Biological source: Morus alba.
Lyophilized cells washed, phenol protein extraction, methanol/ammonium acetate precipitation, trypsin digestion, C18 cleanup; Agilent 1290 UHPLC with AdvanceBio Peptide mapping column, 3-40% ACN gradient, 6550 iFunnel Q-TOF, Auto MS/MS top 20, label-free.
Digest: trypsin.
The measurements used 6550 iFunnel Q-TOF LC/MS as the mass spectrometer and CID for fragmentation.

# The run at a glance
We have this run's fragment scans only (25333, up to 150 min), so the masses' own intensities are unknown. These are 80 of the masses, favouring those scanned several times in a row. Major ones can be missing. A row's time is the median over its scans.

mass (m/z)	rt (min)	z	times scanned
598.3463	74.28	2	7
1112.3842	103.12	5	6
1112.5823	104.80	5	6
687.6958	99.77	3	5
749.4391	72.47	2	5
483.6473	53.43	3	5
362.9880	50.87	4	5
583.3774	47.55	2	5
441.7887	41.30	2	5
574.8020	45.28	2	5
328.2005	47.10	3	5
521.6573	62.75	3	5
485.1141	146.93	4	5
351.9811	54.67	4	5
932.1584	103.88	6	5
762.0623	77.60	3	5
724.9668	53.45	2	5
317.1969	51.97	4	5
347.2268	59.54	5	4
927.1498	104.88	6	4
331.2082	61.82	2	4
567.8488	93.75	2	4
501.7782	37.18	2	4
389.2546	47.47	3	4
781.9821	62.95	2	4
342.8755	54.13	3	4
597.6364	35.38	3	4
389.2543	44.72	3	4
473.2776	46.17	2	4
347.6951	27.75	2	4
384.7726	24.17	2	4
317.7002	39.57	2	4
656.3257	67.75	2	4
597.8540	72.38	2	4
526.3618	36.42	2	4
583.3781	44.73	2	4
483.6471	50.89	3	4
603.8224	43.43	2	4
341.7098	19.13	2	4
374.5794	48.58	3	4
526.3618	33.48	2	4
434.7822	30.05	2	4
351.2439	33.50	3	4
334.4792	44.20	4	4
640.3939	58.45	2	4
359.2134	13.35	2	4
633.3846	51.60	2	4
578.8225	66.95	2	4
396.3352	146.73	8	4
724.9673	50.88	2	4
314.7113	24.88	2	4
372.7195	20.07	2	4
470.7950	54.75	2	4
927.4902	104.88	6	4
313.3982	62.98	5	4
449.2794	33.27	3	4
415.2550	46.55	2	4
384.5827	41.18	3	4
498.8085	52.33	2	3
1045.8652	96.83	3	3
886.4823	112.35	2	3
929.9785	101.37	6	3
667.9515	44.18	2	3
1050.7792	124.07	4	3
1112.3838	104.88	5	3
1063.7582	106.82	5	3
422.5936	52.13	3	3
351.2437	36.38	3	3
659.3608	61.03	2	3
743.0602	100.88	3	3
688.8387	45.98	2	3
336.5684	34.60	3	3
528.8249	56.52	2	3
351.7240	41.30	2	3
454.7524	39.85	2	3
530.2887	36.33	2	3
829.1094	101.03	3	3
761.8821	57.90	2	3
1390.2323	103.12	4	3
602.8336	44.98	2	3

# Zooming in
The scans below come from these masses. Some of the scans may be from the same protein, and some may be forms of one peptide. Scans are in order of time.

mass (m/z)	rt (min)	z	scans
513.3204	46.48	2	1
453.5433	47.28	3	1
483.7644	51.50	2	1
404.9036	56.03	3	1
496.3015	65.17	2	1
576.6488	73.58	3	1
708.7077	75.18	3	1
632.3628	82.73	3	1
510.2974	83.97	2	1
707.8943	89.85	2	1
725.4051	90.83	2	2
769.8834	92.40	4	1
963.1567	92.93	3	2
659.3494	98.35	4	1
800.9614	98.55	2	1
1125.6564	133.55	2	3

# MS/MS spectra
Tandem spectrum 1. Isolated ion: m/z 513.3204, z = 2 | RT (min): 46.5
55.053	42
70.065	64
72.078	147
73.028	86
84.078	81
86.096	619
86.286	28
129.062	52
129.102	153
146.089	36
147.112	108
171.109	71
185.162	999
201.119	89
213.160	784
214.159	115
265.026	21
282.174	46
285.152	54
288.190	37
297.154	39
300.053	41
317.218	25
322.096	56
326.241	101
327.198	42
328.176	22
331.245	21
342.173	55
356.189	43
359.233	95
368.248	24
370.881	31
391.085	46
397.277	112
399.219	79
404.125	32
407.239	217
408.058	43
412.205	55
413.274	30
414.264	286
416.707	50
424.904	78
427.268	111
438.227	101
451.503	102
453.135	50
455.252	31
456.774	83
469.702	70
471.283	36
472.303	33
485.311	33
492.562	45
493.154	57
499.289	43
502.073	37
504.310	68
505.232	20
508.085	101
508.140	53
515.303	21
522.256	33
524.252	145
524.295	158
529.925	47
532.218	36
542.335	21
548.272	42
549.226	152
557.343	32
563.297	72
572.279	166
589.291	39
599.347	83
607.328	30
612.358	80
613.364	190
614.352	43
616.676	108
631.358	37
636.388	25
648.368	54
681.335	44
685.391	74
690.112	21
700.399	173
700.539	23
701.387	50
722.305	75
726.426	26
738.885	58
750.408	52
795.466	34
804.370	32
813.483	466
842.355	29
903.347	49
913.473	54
Explained peaks: 147.112 -> y1 +K; 317.218 -> y3 +LG; 414.264 -> y4 +P; 485.311 -> y5 +A; 613.364 -> y7 +GA; 700.399 -> y8 +S; 813.483 -> y9 +L; 407.239 -> y9²⁺; 456.774 -> y10²⁺ +V; 213.160 -> b2 +IV; 326.241 -> b3 +L; 413.274 -> b4 +S; 129.102 -> y1-H2O; 795.466 -> y9-H2O; 185.162 -> a2; 504.310 -> precursor-H2O²⁺; 297.154 -> internal-GAAP; 70.065 -> imm P; 72.078 -> imm V; 86.096 -> imm L/I
Peptide candidates: {"IVLSGAAPLGK": "almost certain, 99%"}
From: 4-coumarate-CoA ligase (4CL, A0A068C9I0, Morus alba)

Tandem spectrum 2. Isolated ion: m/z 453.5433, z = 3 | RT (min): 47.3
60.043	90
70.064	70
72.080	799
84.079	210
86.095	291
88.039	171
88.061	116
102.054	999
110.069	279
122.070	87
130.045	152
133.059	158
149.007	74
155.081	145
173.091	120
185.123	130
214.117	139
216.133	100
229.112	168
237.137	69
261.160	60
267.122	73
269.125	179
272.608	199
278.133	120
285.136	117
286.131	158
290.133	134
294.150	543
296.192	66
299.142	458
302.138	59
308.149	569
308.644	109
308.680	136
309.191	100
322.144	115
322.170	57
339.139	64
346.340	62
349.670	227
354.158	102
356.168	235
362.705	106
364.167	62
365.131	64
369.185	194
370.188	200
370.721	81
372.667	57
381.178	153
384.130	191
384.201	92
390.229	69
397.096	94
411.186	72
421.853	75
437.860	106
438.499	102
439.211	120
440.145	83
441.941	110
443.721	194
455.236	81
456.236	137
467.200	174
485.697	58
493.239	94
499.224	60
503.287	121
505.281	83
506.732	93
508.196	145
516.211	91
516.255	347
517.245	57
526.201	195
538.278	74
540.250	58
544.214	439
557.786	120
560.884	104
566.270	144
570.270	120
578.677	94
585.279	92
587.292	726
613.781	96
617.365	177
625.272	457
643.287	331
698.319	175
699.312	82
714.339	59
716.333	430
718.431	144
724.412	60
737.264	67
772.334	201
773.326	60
Explained peaks: 133.059 -> y1 +N; 369.185 -> y3 +HV; 516.255 -> y4 +F; 587.292 -> y5 +A; 294.150 -> y5²⁺; 716.333 -> y6 +E; 544.214 -> b5; 272.608 -> b5²⁺; 643.287 -> b6 +V; 322.144 -> b6²⁺; 613.781 -> b11²⁺; 214.117 -> y2-H2O; 499.224 -> y4-NH3; 570.270 -> y5-NH3; 698.319 -> y6-H2O; 699.312 -> y6-NH3; 349.670 -> y6-H2O²⁺; 540.250 -> y10-NH3²⁺; 526.201 -> b5-H2O; 625.272 -> b6-H2O; 88.039 -> a1; 356.168 -> internal-AFH; 384.201 -> internal-FHV; 455.236 -> internal-AFHV; 60.043 -> imm S; 72.080 -> imm V; 102.054 -> imm E; 110.069 -> imm H
Peptide candidates: {"DFHGSVEAFHVN": "almost certain, 99%"}
From: fructokinase (L484_003616, W9RP12, Morus notabilis)

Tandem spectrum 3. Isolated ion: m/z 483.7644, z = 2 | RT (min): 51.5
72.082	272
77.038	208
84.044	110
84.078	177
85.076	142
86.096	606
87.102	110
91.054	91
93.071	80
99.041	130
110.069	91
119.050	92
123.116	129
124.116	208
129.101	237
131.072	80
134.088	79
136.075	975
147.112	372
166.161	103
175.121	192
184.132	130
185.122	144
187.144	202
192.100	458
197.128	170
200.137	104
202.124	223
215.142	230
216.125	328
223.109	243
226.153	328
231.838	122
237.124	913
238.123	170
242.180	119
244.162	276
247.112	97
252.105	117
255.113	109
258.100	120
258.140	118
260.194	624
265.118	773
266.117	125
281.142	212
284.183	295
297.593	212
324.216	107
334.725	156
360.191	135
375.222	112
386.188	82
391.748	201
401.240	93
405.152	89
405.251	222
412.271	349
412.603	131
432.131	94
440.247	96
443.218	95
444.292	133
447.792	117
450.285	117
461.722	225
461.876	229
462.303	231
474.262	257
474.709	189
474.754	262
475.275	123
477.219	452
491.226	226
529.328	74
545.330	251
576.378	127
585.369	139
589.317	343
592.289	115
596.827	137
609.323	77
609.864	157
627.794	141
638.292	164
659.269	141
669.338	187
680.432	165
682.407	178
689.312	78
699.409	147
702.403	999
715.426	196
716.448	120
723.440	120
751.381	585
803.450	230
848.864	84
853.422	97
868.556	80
Explained peaks: 147.112 -> y1 +K; 260.194 -> y2 +L; 375.222 -> y3 +D; 589.317 -> y5 +DV; 702.403 -> y6 +L; 803.450 -> y7 +T; 265.118 -> b2 +YT; 592.289 -> b5 +LDV; 129.101 -> y1-H2O; 247.112 -> b2-H2O; 360.191 -> b3-H2O; 689.312 -> b6-H2O; 237.124 -> a2; 474.754 -> precursor-H2O²⁺; 72.082 -> imm V; 86.096 -> imm L/I; 136.075 -> imm Y
Peptide candidates: {"YTLDVDLK": "almost certain, 99%"}
From: 60S ribosomal protein L27 (L484_017735, W9SC93, Morus notabilis)

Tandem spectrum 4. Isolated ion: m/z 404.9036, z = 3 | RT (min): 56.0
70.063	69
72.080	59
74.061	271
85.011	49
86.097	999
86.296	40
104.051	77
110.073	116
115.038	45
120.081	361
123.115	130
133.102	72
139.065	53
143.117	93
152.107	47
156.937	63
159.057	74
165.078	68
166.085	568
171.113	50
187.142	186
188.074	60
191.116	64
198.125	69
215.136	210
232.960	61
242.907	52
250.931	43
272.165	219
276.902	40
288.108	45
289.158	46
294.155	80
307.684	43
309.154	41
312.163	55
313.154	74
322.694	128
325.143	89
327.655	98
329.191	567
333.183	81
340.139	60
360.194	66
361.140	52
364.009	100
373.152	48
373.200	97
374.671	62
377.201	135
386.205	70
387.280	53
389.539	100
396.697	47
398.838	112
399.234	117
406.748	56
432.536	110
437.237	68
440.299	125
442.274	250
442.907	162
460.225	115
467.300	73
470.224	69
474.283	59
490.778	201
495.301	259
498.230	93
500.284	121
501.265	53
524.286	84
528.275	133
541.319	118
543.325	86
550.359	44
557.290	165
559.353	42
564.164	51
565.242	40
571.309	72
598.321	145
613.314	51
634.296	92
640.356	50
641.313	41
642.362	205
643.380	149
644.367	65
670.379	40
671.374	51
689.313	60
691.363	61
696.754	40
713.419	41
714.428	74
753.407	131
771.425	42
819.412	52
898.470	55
Explained peaks: 329.191 -> y3 +GPR; 442.274 -> y4 +L; 543.325 -> y5 +T; 272.165 -> y5²⁺; 713.419 -> y7 +GL; 406.748 -> y8²⁺ +V; 215.136 -> b2 +LT; 557.290 -> b6; 670.379 -> b7 +L; 771.425 -> b8 +T; 312.163 -> y3-NH3; 490.778 -> y10-H2O²⁺; 753.407 -> b8-H2O; 187.142 -> a2; 399.234 -> precursor-NH3³⁺; 70.063 -> imm P; 72.080 -> imm V; 86.097 -> imm L/I
Peptide candidates: {"LTDAVGLTLGPR": "almost certain, 99%"}
From: RuBisCO large subunit-binding protein subunit alpha (L484_007494, W9SAI5, Morus notabilis)

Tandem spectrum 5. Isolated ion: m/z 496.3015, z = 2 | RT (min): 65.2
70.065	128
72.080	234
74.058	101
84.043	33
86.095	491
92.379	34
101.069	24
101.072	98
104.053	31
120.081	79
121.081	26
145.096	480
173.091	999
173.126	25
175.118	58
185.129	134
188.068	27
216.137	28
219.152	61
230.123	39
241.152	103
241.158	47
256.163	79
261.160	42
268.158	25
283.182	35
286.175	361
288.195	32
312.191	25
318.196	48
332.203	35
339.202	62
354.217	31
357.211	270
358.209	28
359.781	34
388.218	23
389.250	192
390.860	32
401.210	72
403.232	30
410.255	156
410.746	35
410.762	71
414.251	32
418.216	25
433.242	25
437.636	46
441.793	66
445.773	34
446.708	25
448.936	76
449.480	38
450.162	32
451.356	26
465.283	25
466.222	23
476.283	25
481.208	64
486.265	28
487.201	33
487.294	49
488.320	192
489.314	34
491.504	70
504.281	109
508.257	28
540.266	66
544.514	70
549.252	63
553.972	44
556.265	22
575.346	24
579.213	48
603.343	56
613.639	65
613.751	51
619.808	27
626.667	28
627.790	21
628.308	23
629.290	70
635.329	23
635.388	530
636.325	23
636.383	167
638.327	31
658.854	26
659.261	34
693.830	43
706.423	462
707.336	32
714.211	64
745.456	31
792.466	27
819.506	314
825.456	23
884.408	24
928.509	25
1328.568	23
Explained peaks: 175.118 -> y1 +R; 389.250 -> y3 +TL; 488.320 -> y4 +V; 635.388 -> y5 +F; 318.196 -> y5²⁺; 706.423 -> y6 +A; 819.506 -> y7 +L; 410.255 -> y7²⁺; 445.773 -> y8²⁺ +A; 173.091 -> b2 +TA; 286.175 -> b3 +L; 357.211 -> b4 +A; 504.281 -> b5 +F; 603.343 -> b6 +V; 339.202 -> b4-H2O; 486.265 -> b5-H2O; 145.096 -> a2; 476.283 -> a5; 487.294 -> precursor-H2O²⁺; 185.129 -> internal-AL; 256.163 -> internal-ALA; 403.232 -> internal-ALAF; 72.080 -> imm V; 86.095 -> imm L/I; 120.081 -> imm F
Peptide candidates: {"TALAFVTLR": "almost certain, 99%"}
From: fructokinase (L484_003616, W9RP12, Morus notabilis)

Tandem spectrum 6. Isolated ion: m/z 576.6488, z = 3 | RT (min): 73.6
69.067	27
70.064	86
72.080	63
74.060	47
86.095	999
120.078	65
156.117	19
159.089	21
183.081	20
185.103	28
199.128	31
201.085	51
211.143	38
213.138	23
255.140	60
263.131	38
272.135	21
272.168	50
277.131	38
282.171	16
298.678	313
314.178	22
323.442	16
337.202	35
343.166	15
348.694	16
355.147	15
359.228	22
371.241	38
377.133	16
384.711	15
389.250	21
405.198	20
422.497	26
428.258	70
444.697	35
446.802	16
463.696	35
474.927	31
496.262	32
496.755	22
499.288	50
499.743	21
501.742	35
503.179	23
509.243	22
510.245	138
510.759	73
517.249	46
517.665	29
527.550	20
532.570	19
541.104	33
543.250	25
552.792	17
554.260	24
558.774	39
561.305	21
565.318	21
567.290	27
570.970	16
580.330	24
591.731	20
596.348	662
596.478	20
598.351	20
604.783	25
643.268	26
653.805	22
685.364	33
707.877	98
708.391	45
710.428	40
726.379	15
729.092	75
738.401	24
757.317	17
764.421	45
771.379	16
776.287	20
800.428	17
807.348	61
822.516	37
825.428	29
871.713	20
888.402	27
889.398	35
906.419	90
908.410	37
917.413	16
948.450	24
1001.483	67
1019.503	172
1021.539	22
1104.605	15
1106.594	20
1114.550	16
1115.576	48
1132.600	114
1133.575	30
Explained peaks: 272.168 -> y2 +PR; 371.241 -> y3 +V; 428.258 -> y4 +G; 499.288 -> y5 +A; 596.348 -> y6 +P; 298.678 -> y6²⁺; 822.516 -> y8 +II; 707.877 -> y14²⁺; 764.421 -> y15²⁺ +L; 201.085 -> b2 +EA; 807.348 -> b8; 906.419 -> b9 +V; 1019.503 -> b10 +I; 1132.600 -> b11 +I; 255.140 -> y2-NH3; 888.402 -> b9-H2O; 1001.483 -> b10-H2O; 1114.550 -> b11-H2O; 570.970 -> precursor-NH3³⁺; 211.143 -> internal-IP; 70.064 -> imm P; 72.080 -> imm V; 86.095 -> imm L/I
Peptide candidates: {"EALEGADVVIIPAGVPR plus a sodium ion in place of a proton (+21.982 Da), site not determined": "highly likely, 90%"}
From: Malate dehydrogenase (L484_018688, W9S9W9, Morus notabilis)

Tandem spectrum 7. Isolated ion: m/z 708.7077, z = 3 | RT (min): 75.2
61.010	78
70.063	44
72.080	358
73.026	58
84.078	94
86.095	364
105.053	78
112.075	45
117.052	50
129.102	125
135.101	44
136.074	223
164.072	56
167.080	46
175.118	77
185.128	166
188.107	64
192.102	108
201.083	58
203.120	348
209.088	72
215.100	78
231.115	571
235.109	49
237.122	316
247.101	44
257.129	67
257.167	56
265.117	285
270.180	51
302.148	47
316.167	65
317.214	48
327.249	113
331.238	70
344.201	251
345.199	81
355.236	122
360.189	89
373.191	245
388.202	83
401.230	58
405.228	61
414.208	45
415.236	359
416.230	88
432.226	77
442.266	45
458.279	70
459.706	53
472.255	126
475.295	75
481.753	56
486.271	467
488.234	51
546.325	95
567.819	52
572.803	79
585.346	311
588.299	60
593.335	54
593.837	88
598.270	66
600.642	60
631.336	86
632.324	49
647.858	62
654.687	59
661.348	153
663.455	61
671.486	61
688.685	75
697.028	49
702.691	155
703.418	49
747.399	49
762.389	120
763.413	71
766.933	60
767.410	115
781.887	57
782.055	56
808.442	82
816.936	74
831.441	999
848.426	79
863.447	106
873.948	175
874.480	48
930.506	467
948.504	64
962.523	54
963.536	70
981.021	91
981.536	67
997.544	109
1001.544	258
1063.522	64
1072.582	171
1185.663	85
Explained peaks: 475.295 -> y4; 546.325 -> y5 +A; 661.348 -> y6 +D; 762.389 -> y7 +T; 863.447 -> y8 +T; 432.226 -> y8²⁺; 962.523 -> y9 +V; 481.753 -> y9²⁺; 873.948 -> y16²⁺; 930.506 -> y17²⁺ +L; 981.021 -> y18²⁺ +T; 265.117 -> b2 +YT; 948.504 -> b8; 1063.522 -> b9 +D; 631.336 -> b11²⁺ +VV; 129.102 -> y1-H2O; 373.191 -> y7-NH3²⁺; 360.189 -> b3-H2O; 572.803 -> b10-H2O²⁺; 237.122 -> a2; 702.691 -> precursor-H2O³⁺; 442.266 -> internal-KDVV; 72.080 -> imm V; 86.095 -> imm L/I; 136.074 -> imm Y
Peptide candidates: {"YTLDVDLKDVVTTDALQSK": "almost certain, 99%"}
From: 60S ribosomal protein L27 (L484_017735, W9SC93, Morus notabilis)

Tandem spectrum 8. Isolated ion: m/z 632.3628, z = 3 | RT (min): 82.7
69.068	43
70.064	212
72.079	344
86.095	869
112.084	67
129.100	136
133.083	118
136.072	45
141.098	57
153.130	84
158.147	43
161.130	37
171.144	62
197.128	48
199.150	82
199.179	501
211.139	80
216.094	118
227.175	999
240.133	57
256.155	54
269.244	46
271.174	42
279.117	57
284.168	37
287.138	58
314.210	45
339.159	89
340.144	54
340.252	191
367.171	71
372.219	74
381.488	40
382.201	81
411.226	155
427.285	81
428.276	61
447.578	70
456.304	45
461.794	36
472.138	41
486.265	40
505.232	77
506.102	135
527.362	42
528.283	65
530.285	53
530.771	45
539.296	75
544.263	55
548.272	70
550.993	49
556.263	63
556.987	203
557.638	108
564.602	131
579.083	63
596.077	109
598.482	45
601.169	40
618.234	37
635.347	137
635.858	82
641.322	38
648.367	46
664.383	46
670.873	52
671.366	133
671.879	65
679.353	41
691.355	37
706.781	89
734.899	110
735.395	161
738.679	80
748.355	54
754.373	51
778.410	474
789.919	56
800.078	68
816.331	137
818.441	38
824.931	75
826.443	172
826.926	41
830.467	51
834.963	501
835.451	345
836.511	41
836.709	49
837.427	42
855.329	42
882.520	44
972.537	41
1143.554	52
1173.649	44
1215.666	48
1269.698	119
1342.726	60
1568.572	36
Explained peaks: 635.347 -> y5; 972.537 -> y8 +THV; 530.285 -> y9²⁺ +S; 1269.698 -> y11 +PL; 670.873 -> y12²⁺ +A; 734.899 -> y14²⁺ +GA; 778.410 -> y15²⁺ +S; 834.963 -> y16²⁺ +L; 227.175 -> b2 +LI; 427.285 -> b4 +LS; 836.511 -> b9; 271.174 -> y2-NH3; 826.443 -> y16-NH3²⁺; 199.179 -> a2; 240.133 -> internal-AAP; 314.210 -> internal-ILS; 70.064 -> imm P; 72.079 -> imm V; 86.095 -> imm L/I; 735.395 -> y14²⁺ 13C
Peptide candidates: {"LILSGAAPLSTHVEAFLR": "highly likely, 90%"}
From: Long-chain-fatty-acid--CoA ligase (L484_001530, W9QCV7, Morus notabilis)

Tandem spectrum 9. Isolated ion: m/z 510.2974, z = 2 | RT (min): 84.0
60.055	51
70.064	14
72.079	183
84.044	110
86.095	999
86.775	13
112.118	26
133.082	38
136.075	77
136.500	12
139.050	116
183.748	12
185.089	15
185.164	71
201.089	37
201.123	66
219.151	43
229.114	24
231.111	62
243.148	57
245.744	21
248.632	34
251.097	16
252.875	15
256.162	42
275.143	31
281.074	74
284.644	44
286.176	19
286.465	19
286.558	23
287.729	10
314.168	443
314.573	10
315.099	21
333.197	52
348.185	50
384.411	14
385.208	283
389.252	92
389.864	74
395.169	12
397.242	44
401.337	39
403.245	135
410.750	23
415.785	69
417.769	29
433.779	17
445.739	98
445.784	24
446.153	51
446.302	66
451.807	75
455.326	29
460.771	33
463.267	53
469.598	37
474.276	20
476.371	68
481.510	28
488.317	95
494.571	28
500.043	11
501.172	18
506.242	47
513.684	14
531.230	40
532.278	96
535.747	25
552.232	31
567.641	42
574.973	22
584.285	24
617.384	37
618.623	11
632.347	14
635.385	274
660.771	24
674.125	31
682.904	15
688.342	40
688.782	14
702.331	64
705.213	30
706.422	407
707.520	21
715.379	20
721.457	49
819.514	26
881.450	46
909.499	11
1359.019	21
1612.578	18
Against scan 5, this peptide measures about 27.99 Da heavier. The peaks in common include that scan's y3, y4, y5, y6, y7 and y8²⁺. Moved by the same mass: scan 5's b2 to 201.089, b3 to 314.168, b4 to 385.208, b5 to 532.278.
Explained peaks: 389.252 -> y3 +TLR; 488.317 -> y4 +V; 635.385 -> y5 +F; 706.422 -> y6 +A; 819.514 -> y7 +L; 445.784 -> y8²⁺ +A; 201.089 -> b2 +(+27.99)-TA; 314.168 -> b3 +L; 385.208 -> b4 +A; 532.278 -> b5 +F; 617.384 -> y5-H2O; 286.176 -> a3; 201.123 -> internal-VT; 72.079 -> imm V; 86.095 -> imm L/I
Peptide candidates: {"(+27.99)-TALAFVTLR": "highly likely, 90%"}
From: fructokinase (L484_003616, W9RP12, Morus notabilis)

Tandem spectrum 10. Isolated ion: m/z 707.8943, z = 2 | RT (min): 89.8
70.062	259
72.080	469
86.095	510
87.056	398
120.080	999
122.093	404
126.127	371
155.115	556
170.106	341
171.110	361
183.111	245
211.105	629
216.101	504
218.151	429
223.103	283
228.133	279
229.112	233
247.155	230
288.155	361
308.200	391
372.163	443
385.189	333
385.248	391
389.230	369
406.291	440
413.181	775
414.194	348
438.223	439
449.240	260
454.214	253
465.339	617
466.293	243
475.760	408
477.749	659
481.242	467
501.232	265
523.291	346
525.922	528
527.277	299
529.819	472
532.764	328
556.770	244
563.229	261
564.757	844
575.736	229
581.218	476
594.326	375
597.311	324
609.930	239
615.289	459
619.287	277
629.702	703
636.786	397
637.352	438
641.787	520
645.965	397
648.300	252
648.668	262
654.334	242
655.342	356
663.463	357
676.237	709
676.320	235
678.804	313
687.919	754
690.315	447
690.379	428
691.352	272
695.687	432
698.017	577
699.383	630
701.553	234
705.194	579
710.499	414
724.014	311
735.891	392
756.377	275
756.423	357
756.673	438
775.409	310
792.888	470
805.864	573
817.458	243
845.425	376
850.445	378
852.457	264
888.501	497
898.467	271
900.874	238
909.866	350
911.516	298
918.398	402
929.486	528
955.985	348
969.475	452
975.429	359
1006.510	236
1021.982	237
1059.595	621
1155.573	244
Explained peaks: 775.409 -> y6; 888.501 -> y7 +I; 229.112 -> b2 +(+27.99)-TV; 414.194 -> b4 +QG; 527.277 -> b5 +L; 211.105 -> b2-H2O; 699.383 -> precursor-NH3²⁺; 72.080 -> imm V; 86.095 -> imm L/I
Peptide candidates: {"(+27.99)-TVQGLIEELEKK": "less likely, 20%", "T(+27.99)VQGLIEELEKK": "less likely, 5%"}
From: RuBisCO large subunit-binding protein subunit alpha (L484_007494, W9SAI5, Morus notabilis), if the peptide is right

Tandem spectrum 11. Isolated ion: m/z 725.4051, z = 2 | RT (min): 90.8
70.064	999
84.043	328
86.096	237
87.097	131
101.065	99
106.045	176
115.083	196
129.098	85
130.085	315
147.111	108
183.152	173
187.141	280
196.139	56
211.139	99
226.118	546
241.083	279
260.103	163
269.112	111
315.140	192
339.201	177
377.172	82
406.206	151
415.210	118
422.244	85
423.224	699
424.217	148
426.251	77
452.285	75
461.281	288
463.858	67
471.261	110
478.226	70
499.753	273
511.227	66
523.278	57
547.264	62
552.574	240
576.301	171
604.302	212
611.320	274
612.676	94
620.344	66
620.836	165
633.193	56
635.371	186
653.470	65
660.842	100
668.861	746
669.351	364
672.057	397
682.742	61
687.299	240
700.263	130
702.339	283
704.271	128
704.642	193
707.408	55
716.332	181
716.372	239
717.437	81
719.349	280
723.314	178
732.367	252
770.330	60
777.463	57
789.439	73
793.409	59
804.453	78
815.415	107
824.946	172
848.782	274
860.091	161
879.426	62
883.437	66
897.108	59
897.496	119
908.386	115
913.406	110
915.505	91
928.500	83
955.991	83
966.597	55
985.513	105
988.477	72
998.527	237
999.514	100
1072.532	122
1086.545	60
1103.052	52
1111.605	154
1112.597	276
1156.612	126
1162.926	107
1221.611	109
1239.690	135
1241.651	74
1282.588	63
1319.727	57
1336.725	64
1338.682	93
Explained peaks: 147.111 -> y1 +K; 423.224 -> y3 +FE; 635.371 -> y5 +LV; 998.527 -> y8 +TFD; 1111.605 -> y9 +L; 620.344 -> y10²⁺ +Q; 1336.725 -> y11 +P; 668.861 -> y11²⁺; 339.201 -> b3 +IPQ; 452.285 -> b4 +L; 815.415 -> b7 +TFD; 928.500 -> b8 +L; 130.085 -> y1-NH3; 611.320 -> y10-H2O²⁺; 183.152 -> a2; 702.339 -> internal-PQLTFD; 70.064 -> imm P; 84.043 -> imm E-H2O; 86.096 -> imm L/I
Peptide candidates: {"IPQLTFDLVFEK": "almost certain, 99%"}
From: Histone deacetylase HDT1 (L484_003291, W9R3F0, Morus notabilis)

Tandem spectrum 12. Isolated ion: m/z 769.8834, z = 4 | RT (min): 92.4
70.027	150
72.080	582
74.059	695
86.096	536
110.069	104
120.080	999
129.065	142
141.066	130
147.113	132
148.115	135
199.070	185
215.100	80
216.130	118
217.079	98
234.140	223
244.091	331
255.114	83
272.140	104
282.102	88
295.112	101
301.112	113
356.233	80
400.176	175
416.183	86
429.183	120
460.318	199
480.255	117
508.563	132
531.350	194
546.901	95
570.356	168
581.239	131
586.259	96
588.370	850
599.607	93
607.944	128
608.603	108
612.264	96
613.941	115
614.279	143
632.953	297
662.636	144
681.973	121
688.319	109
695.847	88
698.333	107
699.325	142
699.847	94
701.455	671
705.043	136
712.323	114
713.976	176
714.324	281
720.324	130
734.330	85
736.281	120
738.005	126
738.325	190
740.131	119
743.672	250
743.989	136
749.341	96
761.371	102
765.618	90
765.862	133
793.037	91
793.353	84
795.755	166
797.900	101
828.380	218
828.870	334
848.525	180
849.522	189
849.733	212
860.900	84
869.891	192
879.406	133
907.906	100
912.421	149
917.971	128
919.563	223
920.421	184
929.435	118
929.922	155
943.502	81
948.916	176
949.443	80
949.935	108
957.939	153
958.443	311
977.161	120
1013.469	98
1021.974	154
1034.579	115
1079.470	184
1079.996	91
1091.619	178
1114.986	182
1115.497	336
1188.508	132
Explained peaks: 147.113 -> y1 +K; 74.059 -> y1²⁺; 460.318 -> y4 +LLS; 531.350 -> y5 +A; 588.370 -> y6 +G; 701.455 -> y7 +I; 848.525 -> y8 +F; 919.563 -> y9 +A; 1034.579 -> y10 +D; 1091.619 -> y11 +G; 828.380 -> b15²⁺; 586.259 -> b16³⁺ +T; 929.435 -> b17²⁺ +T; 957.939 -> b18²⁺ +G; 662.636 -> b19³⁺ +A; 1021.974 -> b20²⁺ +G; 1079.470 -> b21²⁺ +D; 1114.986 -> b22²⁺ +A; 743.672 -> b22³⁺; 1188.508 -> b23²⁺ +F; 570.356 -> y6-H2O; 712.323 -> b13-H2O²⁺; 869.891 -> b16-H2O²⁺; 920.421 -> b17-H2O²⁺; 948.916 -> b18-H2O²⁺; 1013.469 -> b20-NH3²⁺; 765.618 -> precursor-NH3⁴⁺; 129.065 -> internal-GA; 244.091 -> internal-AGD; 301.112 -> internal-GAGD; 72.080 -> imm V; 86.096 -> imm L/I; 110.069 -> imm H; 120.080 -> imm F; 765.862 -> precursor-NH3⁴⁺ 13C; 849.522 -> y8 13C; 958.443 -> b18²⁺ 13C; 1115.497 -> b22²⁺ 13C
Peptide candidates: {"DFHGSVEAFHVNTVDTTGAGDAFIGALLSK": "highly likely, 90%"}
From: fructokinase (L484_003616, W9RP12, Morus notabilis)

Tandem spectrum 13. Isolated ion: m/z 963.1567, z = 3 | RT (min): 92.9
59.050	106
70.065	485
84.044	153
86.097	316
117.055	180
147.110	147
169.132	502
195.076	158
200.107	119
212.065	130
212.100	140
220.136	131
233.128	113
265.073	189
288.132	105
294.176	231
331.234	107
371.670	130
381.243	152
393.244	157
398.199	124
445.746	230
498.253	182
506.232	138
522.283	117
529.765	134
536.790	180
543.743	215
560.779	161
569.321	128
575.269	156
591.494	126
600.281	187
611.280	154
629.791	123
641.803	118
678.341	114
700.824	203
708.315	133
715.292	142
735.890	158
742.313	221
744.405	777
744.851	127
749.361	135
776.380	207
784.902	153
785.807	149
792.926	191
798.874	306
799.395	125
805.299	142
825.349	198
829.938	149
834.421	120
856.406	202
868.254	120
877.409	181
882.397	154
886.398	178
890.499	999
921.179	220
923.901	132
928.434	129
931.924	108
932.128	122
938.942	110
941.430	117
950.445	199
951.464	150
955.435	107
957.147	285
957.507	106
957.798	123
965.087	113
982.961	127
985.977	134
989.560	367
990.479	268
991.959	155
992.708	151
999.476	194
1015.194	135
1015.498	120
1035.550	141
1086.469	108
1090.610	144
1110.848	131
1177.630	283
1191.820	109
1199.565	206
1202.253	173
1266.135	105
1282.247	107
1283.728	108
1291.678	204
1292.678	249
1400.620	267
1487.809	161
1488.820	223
Explained peaks: 147.110 -> y1 +K; 294.176 -> y2 +F; 393.244 -> y3 +V; 522.283 -> y4 +E; 890.499 -> y8; 445.746 -> y8²⁺; 989.560 -> y9 +V; 1090.610 -> y10 +T; 1177.630 -> y11 +S; 1291.678 -> y12 +N; 1487.809 -> y14 +PV; 744.405 -> y14²⁺; 371.670 -> b6²⁺; 955.435 -> b8 +VN; 1086.469 -> b9 +M; 543.743 -> b9²⁺; 1199.565 -> b10 +I; 600.281 -> b10²⁺; 1400.620 -> b12 +SN; 700.824 -> b12²⁺; 749.361 -> b13²⁺ +P; 798.874 -> b14²⁺ +V; 999.476 -> b18²⁺; 735.890 -> y14-NH3²⁺; 792.926 -> y15-NH3²⁺; 1015.498 -> y19-NH3²⁺; 941.430 -> b17-NH3²⁺; 990.479 -> b18-H2O²⁺; 957.147 -> precursor-H2O³⁺; 212.100 -> internal-NP; 398.199 -> internal-SNPV; 498.253 -> internal-PIASE; 70.065 -> imm P; 84.044 -> imm E-H2O; 86.097 -> imm L/I; 1292.678 -> y12 13C; 1488.820 -> y14 13C
Peptide candidates: {"YC(+57.02)PHALVNMISNPVNSTVPIASEVFK": "almost certain, 99%"}
From: Malate dehydrogenase (L484_018688, W9S9W9, Morus notabilis)

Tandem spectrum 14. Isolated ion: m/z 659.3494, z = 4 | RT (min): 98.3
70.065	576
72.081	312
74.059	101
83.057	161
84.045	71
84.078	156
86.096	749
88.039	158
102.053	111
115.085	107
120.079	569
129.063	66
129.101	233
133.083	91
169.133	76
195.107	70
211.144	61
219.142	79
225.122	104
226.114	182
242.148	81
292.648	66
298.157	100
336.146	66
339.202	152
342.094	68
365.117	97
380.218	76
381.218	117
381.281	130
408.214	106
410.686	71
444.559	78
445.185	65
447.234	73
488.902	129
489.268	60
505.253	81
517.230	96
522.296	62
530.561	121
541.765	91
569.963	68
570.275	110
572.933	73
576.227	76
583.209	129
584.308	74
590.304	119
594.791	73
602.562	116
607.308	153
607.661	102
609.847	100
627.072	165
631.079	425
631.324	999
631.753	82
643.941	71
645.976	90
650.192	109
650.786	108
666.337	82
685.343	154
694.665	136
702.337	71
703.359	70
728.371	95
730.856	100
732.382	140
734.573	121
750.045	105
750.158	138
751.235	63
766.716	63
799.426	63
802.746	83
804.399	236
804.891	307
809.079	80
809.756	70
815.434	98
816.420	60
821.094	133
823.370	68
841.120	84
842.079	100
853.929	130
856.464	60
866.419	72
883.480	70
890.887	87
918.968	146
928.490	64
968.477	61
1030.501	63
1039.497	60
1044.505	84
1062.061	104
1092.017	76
Explained peaks: 74.059 -> y1²⁺ +K; 447.234 -> y3 +NW; 292.648 -> y4²⁺ +H; 685.343 -> y5 +T; 666.337 -> y10²⁺; 444.559 -> y10³⁺; 730.856 -> y11²⁺ +E; 804.399 -> y12²⁺ +F; 853.929 -> y13²⁺ +V; 607.308 -> y14³⁺ +L; 728.371 -> y17³⁺ +TFD; 211.144 -> b2 +IP; 339.202 -> b3 +Q; 815.434 -> b7; 918.968 -> b15²⁺; 129.101 -> y1-H2O; 489.268 -> internal-LVFE; 70.065 -> imm P; 72.081 -> imm V; 84.045 -> imm E-H2O; 86.096 -> imm L/I; 88.039 -> imm D; 102.053 -> imm E; 120.079 -> imm F
Peptide candidates: {"IPQLTFDLVFEKEFELTHNWK": "almost certain, 99%"}
From: Histone deacetylase HDT1 (L484_003291, W9R3F0, Morus notabilis)

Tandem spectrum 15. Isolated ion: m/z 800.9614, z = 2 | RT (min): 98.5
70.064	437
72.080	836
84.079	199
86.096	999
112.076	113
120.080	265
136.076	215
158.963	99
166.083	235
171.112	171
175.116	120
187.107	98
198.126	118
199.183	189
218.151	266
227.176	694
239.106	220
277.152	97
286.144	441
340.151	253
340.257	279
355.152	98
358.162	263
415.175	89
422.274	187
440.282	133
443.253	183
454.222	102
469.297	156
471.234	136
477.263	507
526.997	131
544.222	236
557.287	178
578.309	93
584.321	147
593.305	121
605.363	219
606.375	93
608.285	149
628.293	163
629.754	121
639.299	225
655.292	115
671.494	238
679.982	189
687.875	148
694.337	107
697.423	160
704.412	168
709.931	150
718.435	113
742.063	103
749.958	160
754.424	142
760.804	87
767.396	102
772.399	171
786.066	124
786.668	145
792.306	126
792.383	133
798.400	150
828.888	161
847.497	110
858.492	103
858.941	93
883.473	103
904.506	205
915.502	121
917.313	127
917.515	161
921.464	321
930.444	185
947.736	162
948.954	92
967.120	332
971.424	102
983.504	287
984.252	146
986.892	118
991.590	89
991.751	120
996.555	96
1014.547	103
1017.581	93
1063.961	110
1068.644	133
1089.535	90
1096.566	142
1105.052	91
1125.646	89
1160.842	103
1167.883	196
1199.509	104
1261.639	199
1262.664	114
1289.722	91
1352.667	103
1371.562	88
Explained peaks: 166.083 -> y1 +F; 477.263 -> y4 +PTI; 605.363 -> y5 +K; 847.497 -> y7 +EL; 904.506 -> y8 +G; 1017.581 -> y9 +I; 1261.639 -> y11 +ED; 687.875 -> y12²⁺ +I; 227.176 -> b2 +LL; 340.257 -> b3 +I; 469.297 -> b4 +E; 584.321 -> b5 +D; 697.423 -> b6 +I; 754.424 -> b7 +G; 883.473 -> b8 +E; 996.555 -> b9 +L; 718.435 -> b13²⁺; 199.183 -> a2; 440.282 -> internal-LKPT; 70.064 -> imm P; 84.079 -> imm K-NH3; 86.096 -> imm L/I; 120.080 -> imm F
Peptide candidates: {"LLIEDIGELKPTIF": "almost certain, 99%"}
From: Long-chain-fatty-acid--CoA ligase (L484_001530, W9QCV7, Morus notabilis)

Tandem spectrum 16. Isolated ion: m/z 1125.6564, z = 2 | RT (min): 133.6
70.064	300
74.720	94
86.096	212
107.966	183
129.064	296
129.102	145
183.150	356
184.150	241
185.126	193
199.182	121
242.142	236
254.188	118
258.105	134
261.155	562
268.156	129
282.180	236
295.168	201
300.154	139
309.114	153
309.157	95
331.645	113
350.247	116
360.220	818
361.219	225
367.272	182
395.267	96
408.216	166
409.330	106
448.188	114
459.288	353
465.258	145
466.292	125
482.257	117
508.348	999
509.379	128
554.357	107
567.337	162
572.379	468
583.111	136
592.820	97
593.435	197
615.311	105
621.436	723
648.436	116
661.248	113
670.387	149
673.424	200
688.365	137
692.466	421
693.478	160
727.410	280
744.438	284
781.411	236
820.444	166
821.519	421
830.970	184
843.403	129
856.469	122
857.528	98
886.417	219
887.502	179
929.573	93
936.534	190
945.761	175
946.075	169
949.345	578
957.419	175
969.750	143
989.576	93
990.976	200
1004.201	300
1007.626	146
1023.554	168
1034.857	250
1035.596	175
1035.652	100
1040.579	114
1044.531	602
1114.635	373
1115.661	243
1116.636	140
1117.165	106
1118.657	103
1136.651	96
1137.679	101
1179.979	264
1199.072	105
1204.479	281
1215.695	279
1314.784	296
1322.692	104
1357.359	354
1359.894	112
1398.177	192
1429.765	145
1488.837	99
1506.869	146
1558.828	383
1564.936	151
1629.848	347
Explained peaks: none made
Peptide candidates: no confident match

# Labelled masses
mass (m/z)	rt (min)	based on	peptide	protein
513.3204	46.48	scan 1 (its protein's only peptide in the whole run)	IVLSGAAPLGK	4CL (rests on one peptide)
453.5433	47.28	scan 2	DFHGSVEAFHVN	fructokinase (W9RP12)
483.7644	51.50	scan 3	YTLDVDLK	60S ribosomal protein L27 (W9SC93)
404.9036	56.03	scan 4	LTDAVGLTLGPR	RuBisCO large subunit-binding protein subunit alpha (W9SAI5)
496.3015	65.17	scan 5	TALAFVTLR	fructokinase (W9RP12)
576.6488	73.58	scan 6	EALEGADVVIIPAGVPR plus a sodium ion in place of a proton (+21.982 Da), site not determined	Malate dehydrogenase (W9S9W9)
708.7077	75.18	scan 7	YTLDVDLKDVVTTDALQSK	60S ribosomal protein L27 (W9SC93)
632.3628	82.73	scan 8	LILSGAAPLSTHVEAFLR	Long-chain-fatty-acid--CoA ligase (W9QCV7)
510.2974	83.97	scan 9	(+27.99)-TALAFVTLR	fructokinase (W9RP12)
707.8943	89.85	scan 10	(+27.99)-TVQGLIEELEKK (only a guess)	RuBisCO large subunit-binding protein subunit alpha (W9SAI5), if the peptide is right
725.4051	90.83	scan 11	IPQLTFDLVFEK	Histone deacetylase HDT1 (W9R3F0)
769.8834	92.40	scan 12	DFHGSVEAFHVNTVDTTGAGDAFIGALLSK	fructokinase (W9RP12)
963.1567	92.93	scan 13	YC(+57.02)PHALVNMISNPVNSTVPIASEVFK	Malate dehydrogenase (W9S9W9)
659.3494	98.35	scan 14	IPQLTFDLVFEKEFELTHNWK	Histone deacetylase HDT1 (W9R3F0)
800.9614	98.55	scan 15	LLIEDIGELKPTIF	Long-chain-fatty-acid--CoA ligase (W9QCV7)
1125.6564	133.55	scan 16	not assigned	-

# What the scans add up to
- Scans 2, 5, 9 and 12: 3 peptides of fructokinase (L484_003616, W9RP12, Morus notabilis). These scans cover residues 98-106 and 249-278 of its 330 residues.
- Scans 3 and 7: 2 peptides of 60S ribosomal protein L27 (L484_017735, W9SC93, Morus notabilis). These scans cover residues 85-103 of its 135 residues.
- Scans 6 and 13: 2 peptides of Malate dehydrogenase (L484_018688, W9S9W9, Morus notabilis). These scans cover residues 100-116 and 143-168 of its 349 residues.
- Scans 8 and 15: 2 peptides of Long-chain-fatty-acid--CoA ligase (L484_001530, W9QCV7, Morus notabilis). These scans cover residues 305-318 and 397-414 of its 670 residues.
- Scans 11 and 14: 2 peptides of Histone deacetylase HDT1 (L484_003291, W9R3F0, Morus notabilis). These scans cover residues 63-83 of its 291 residues.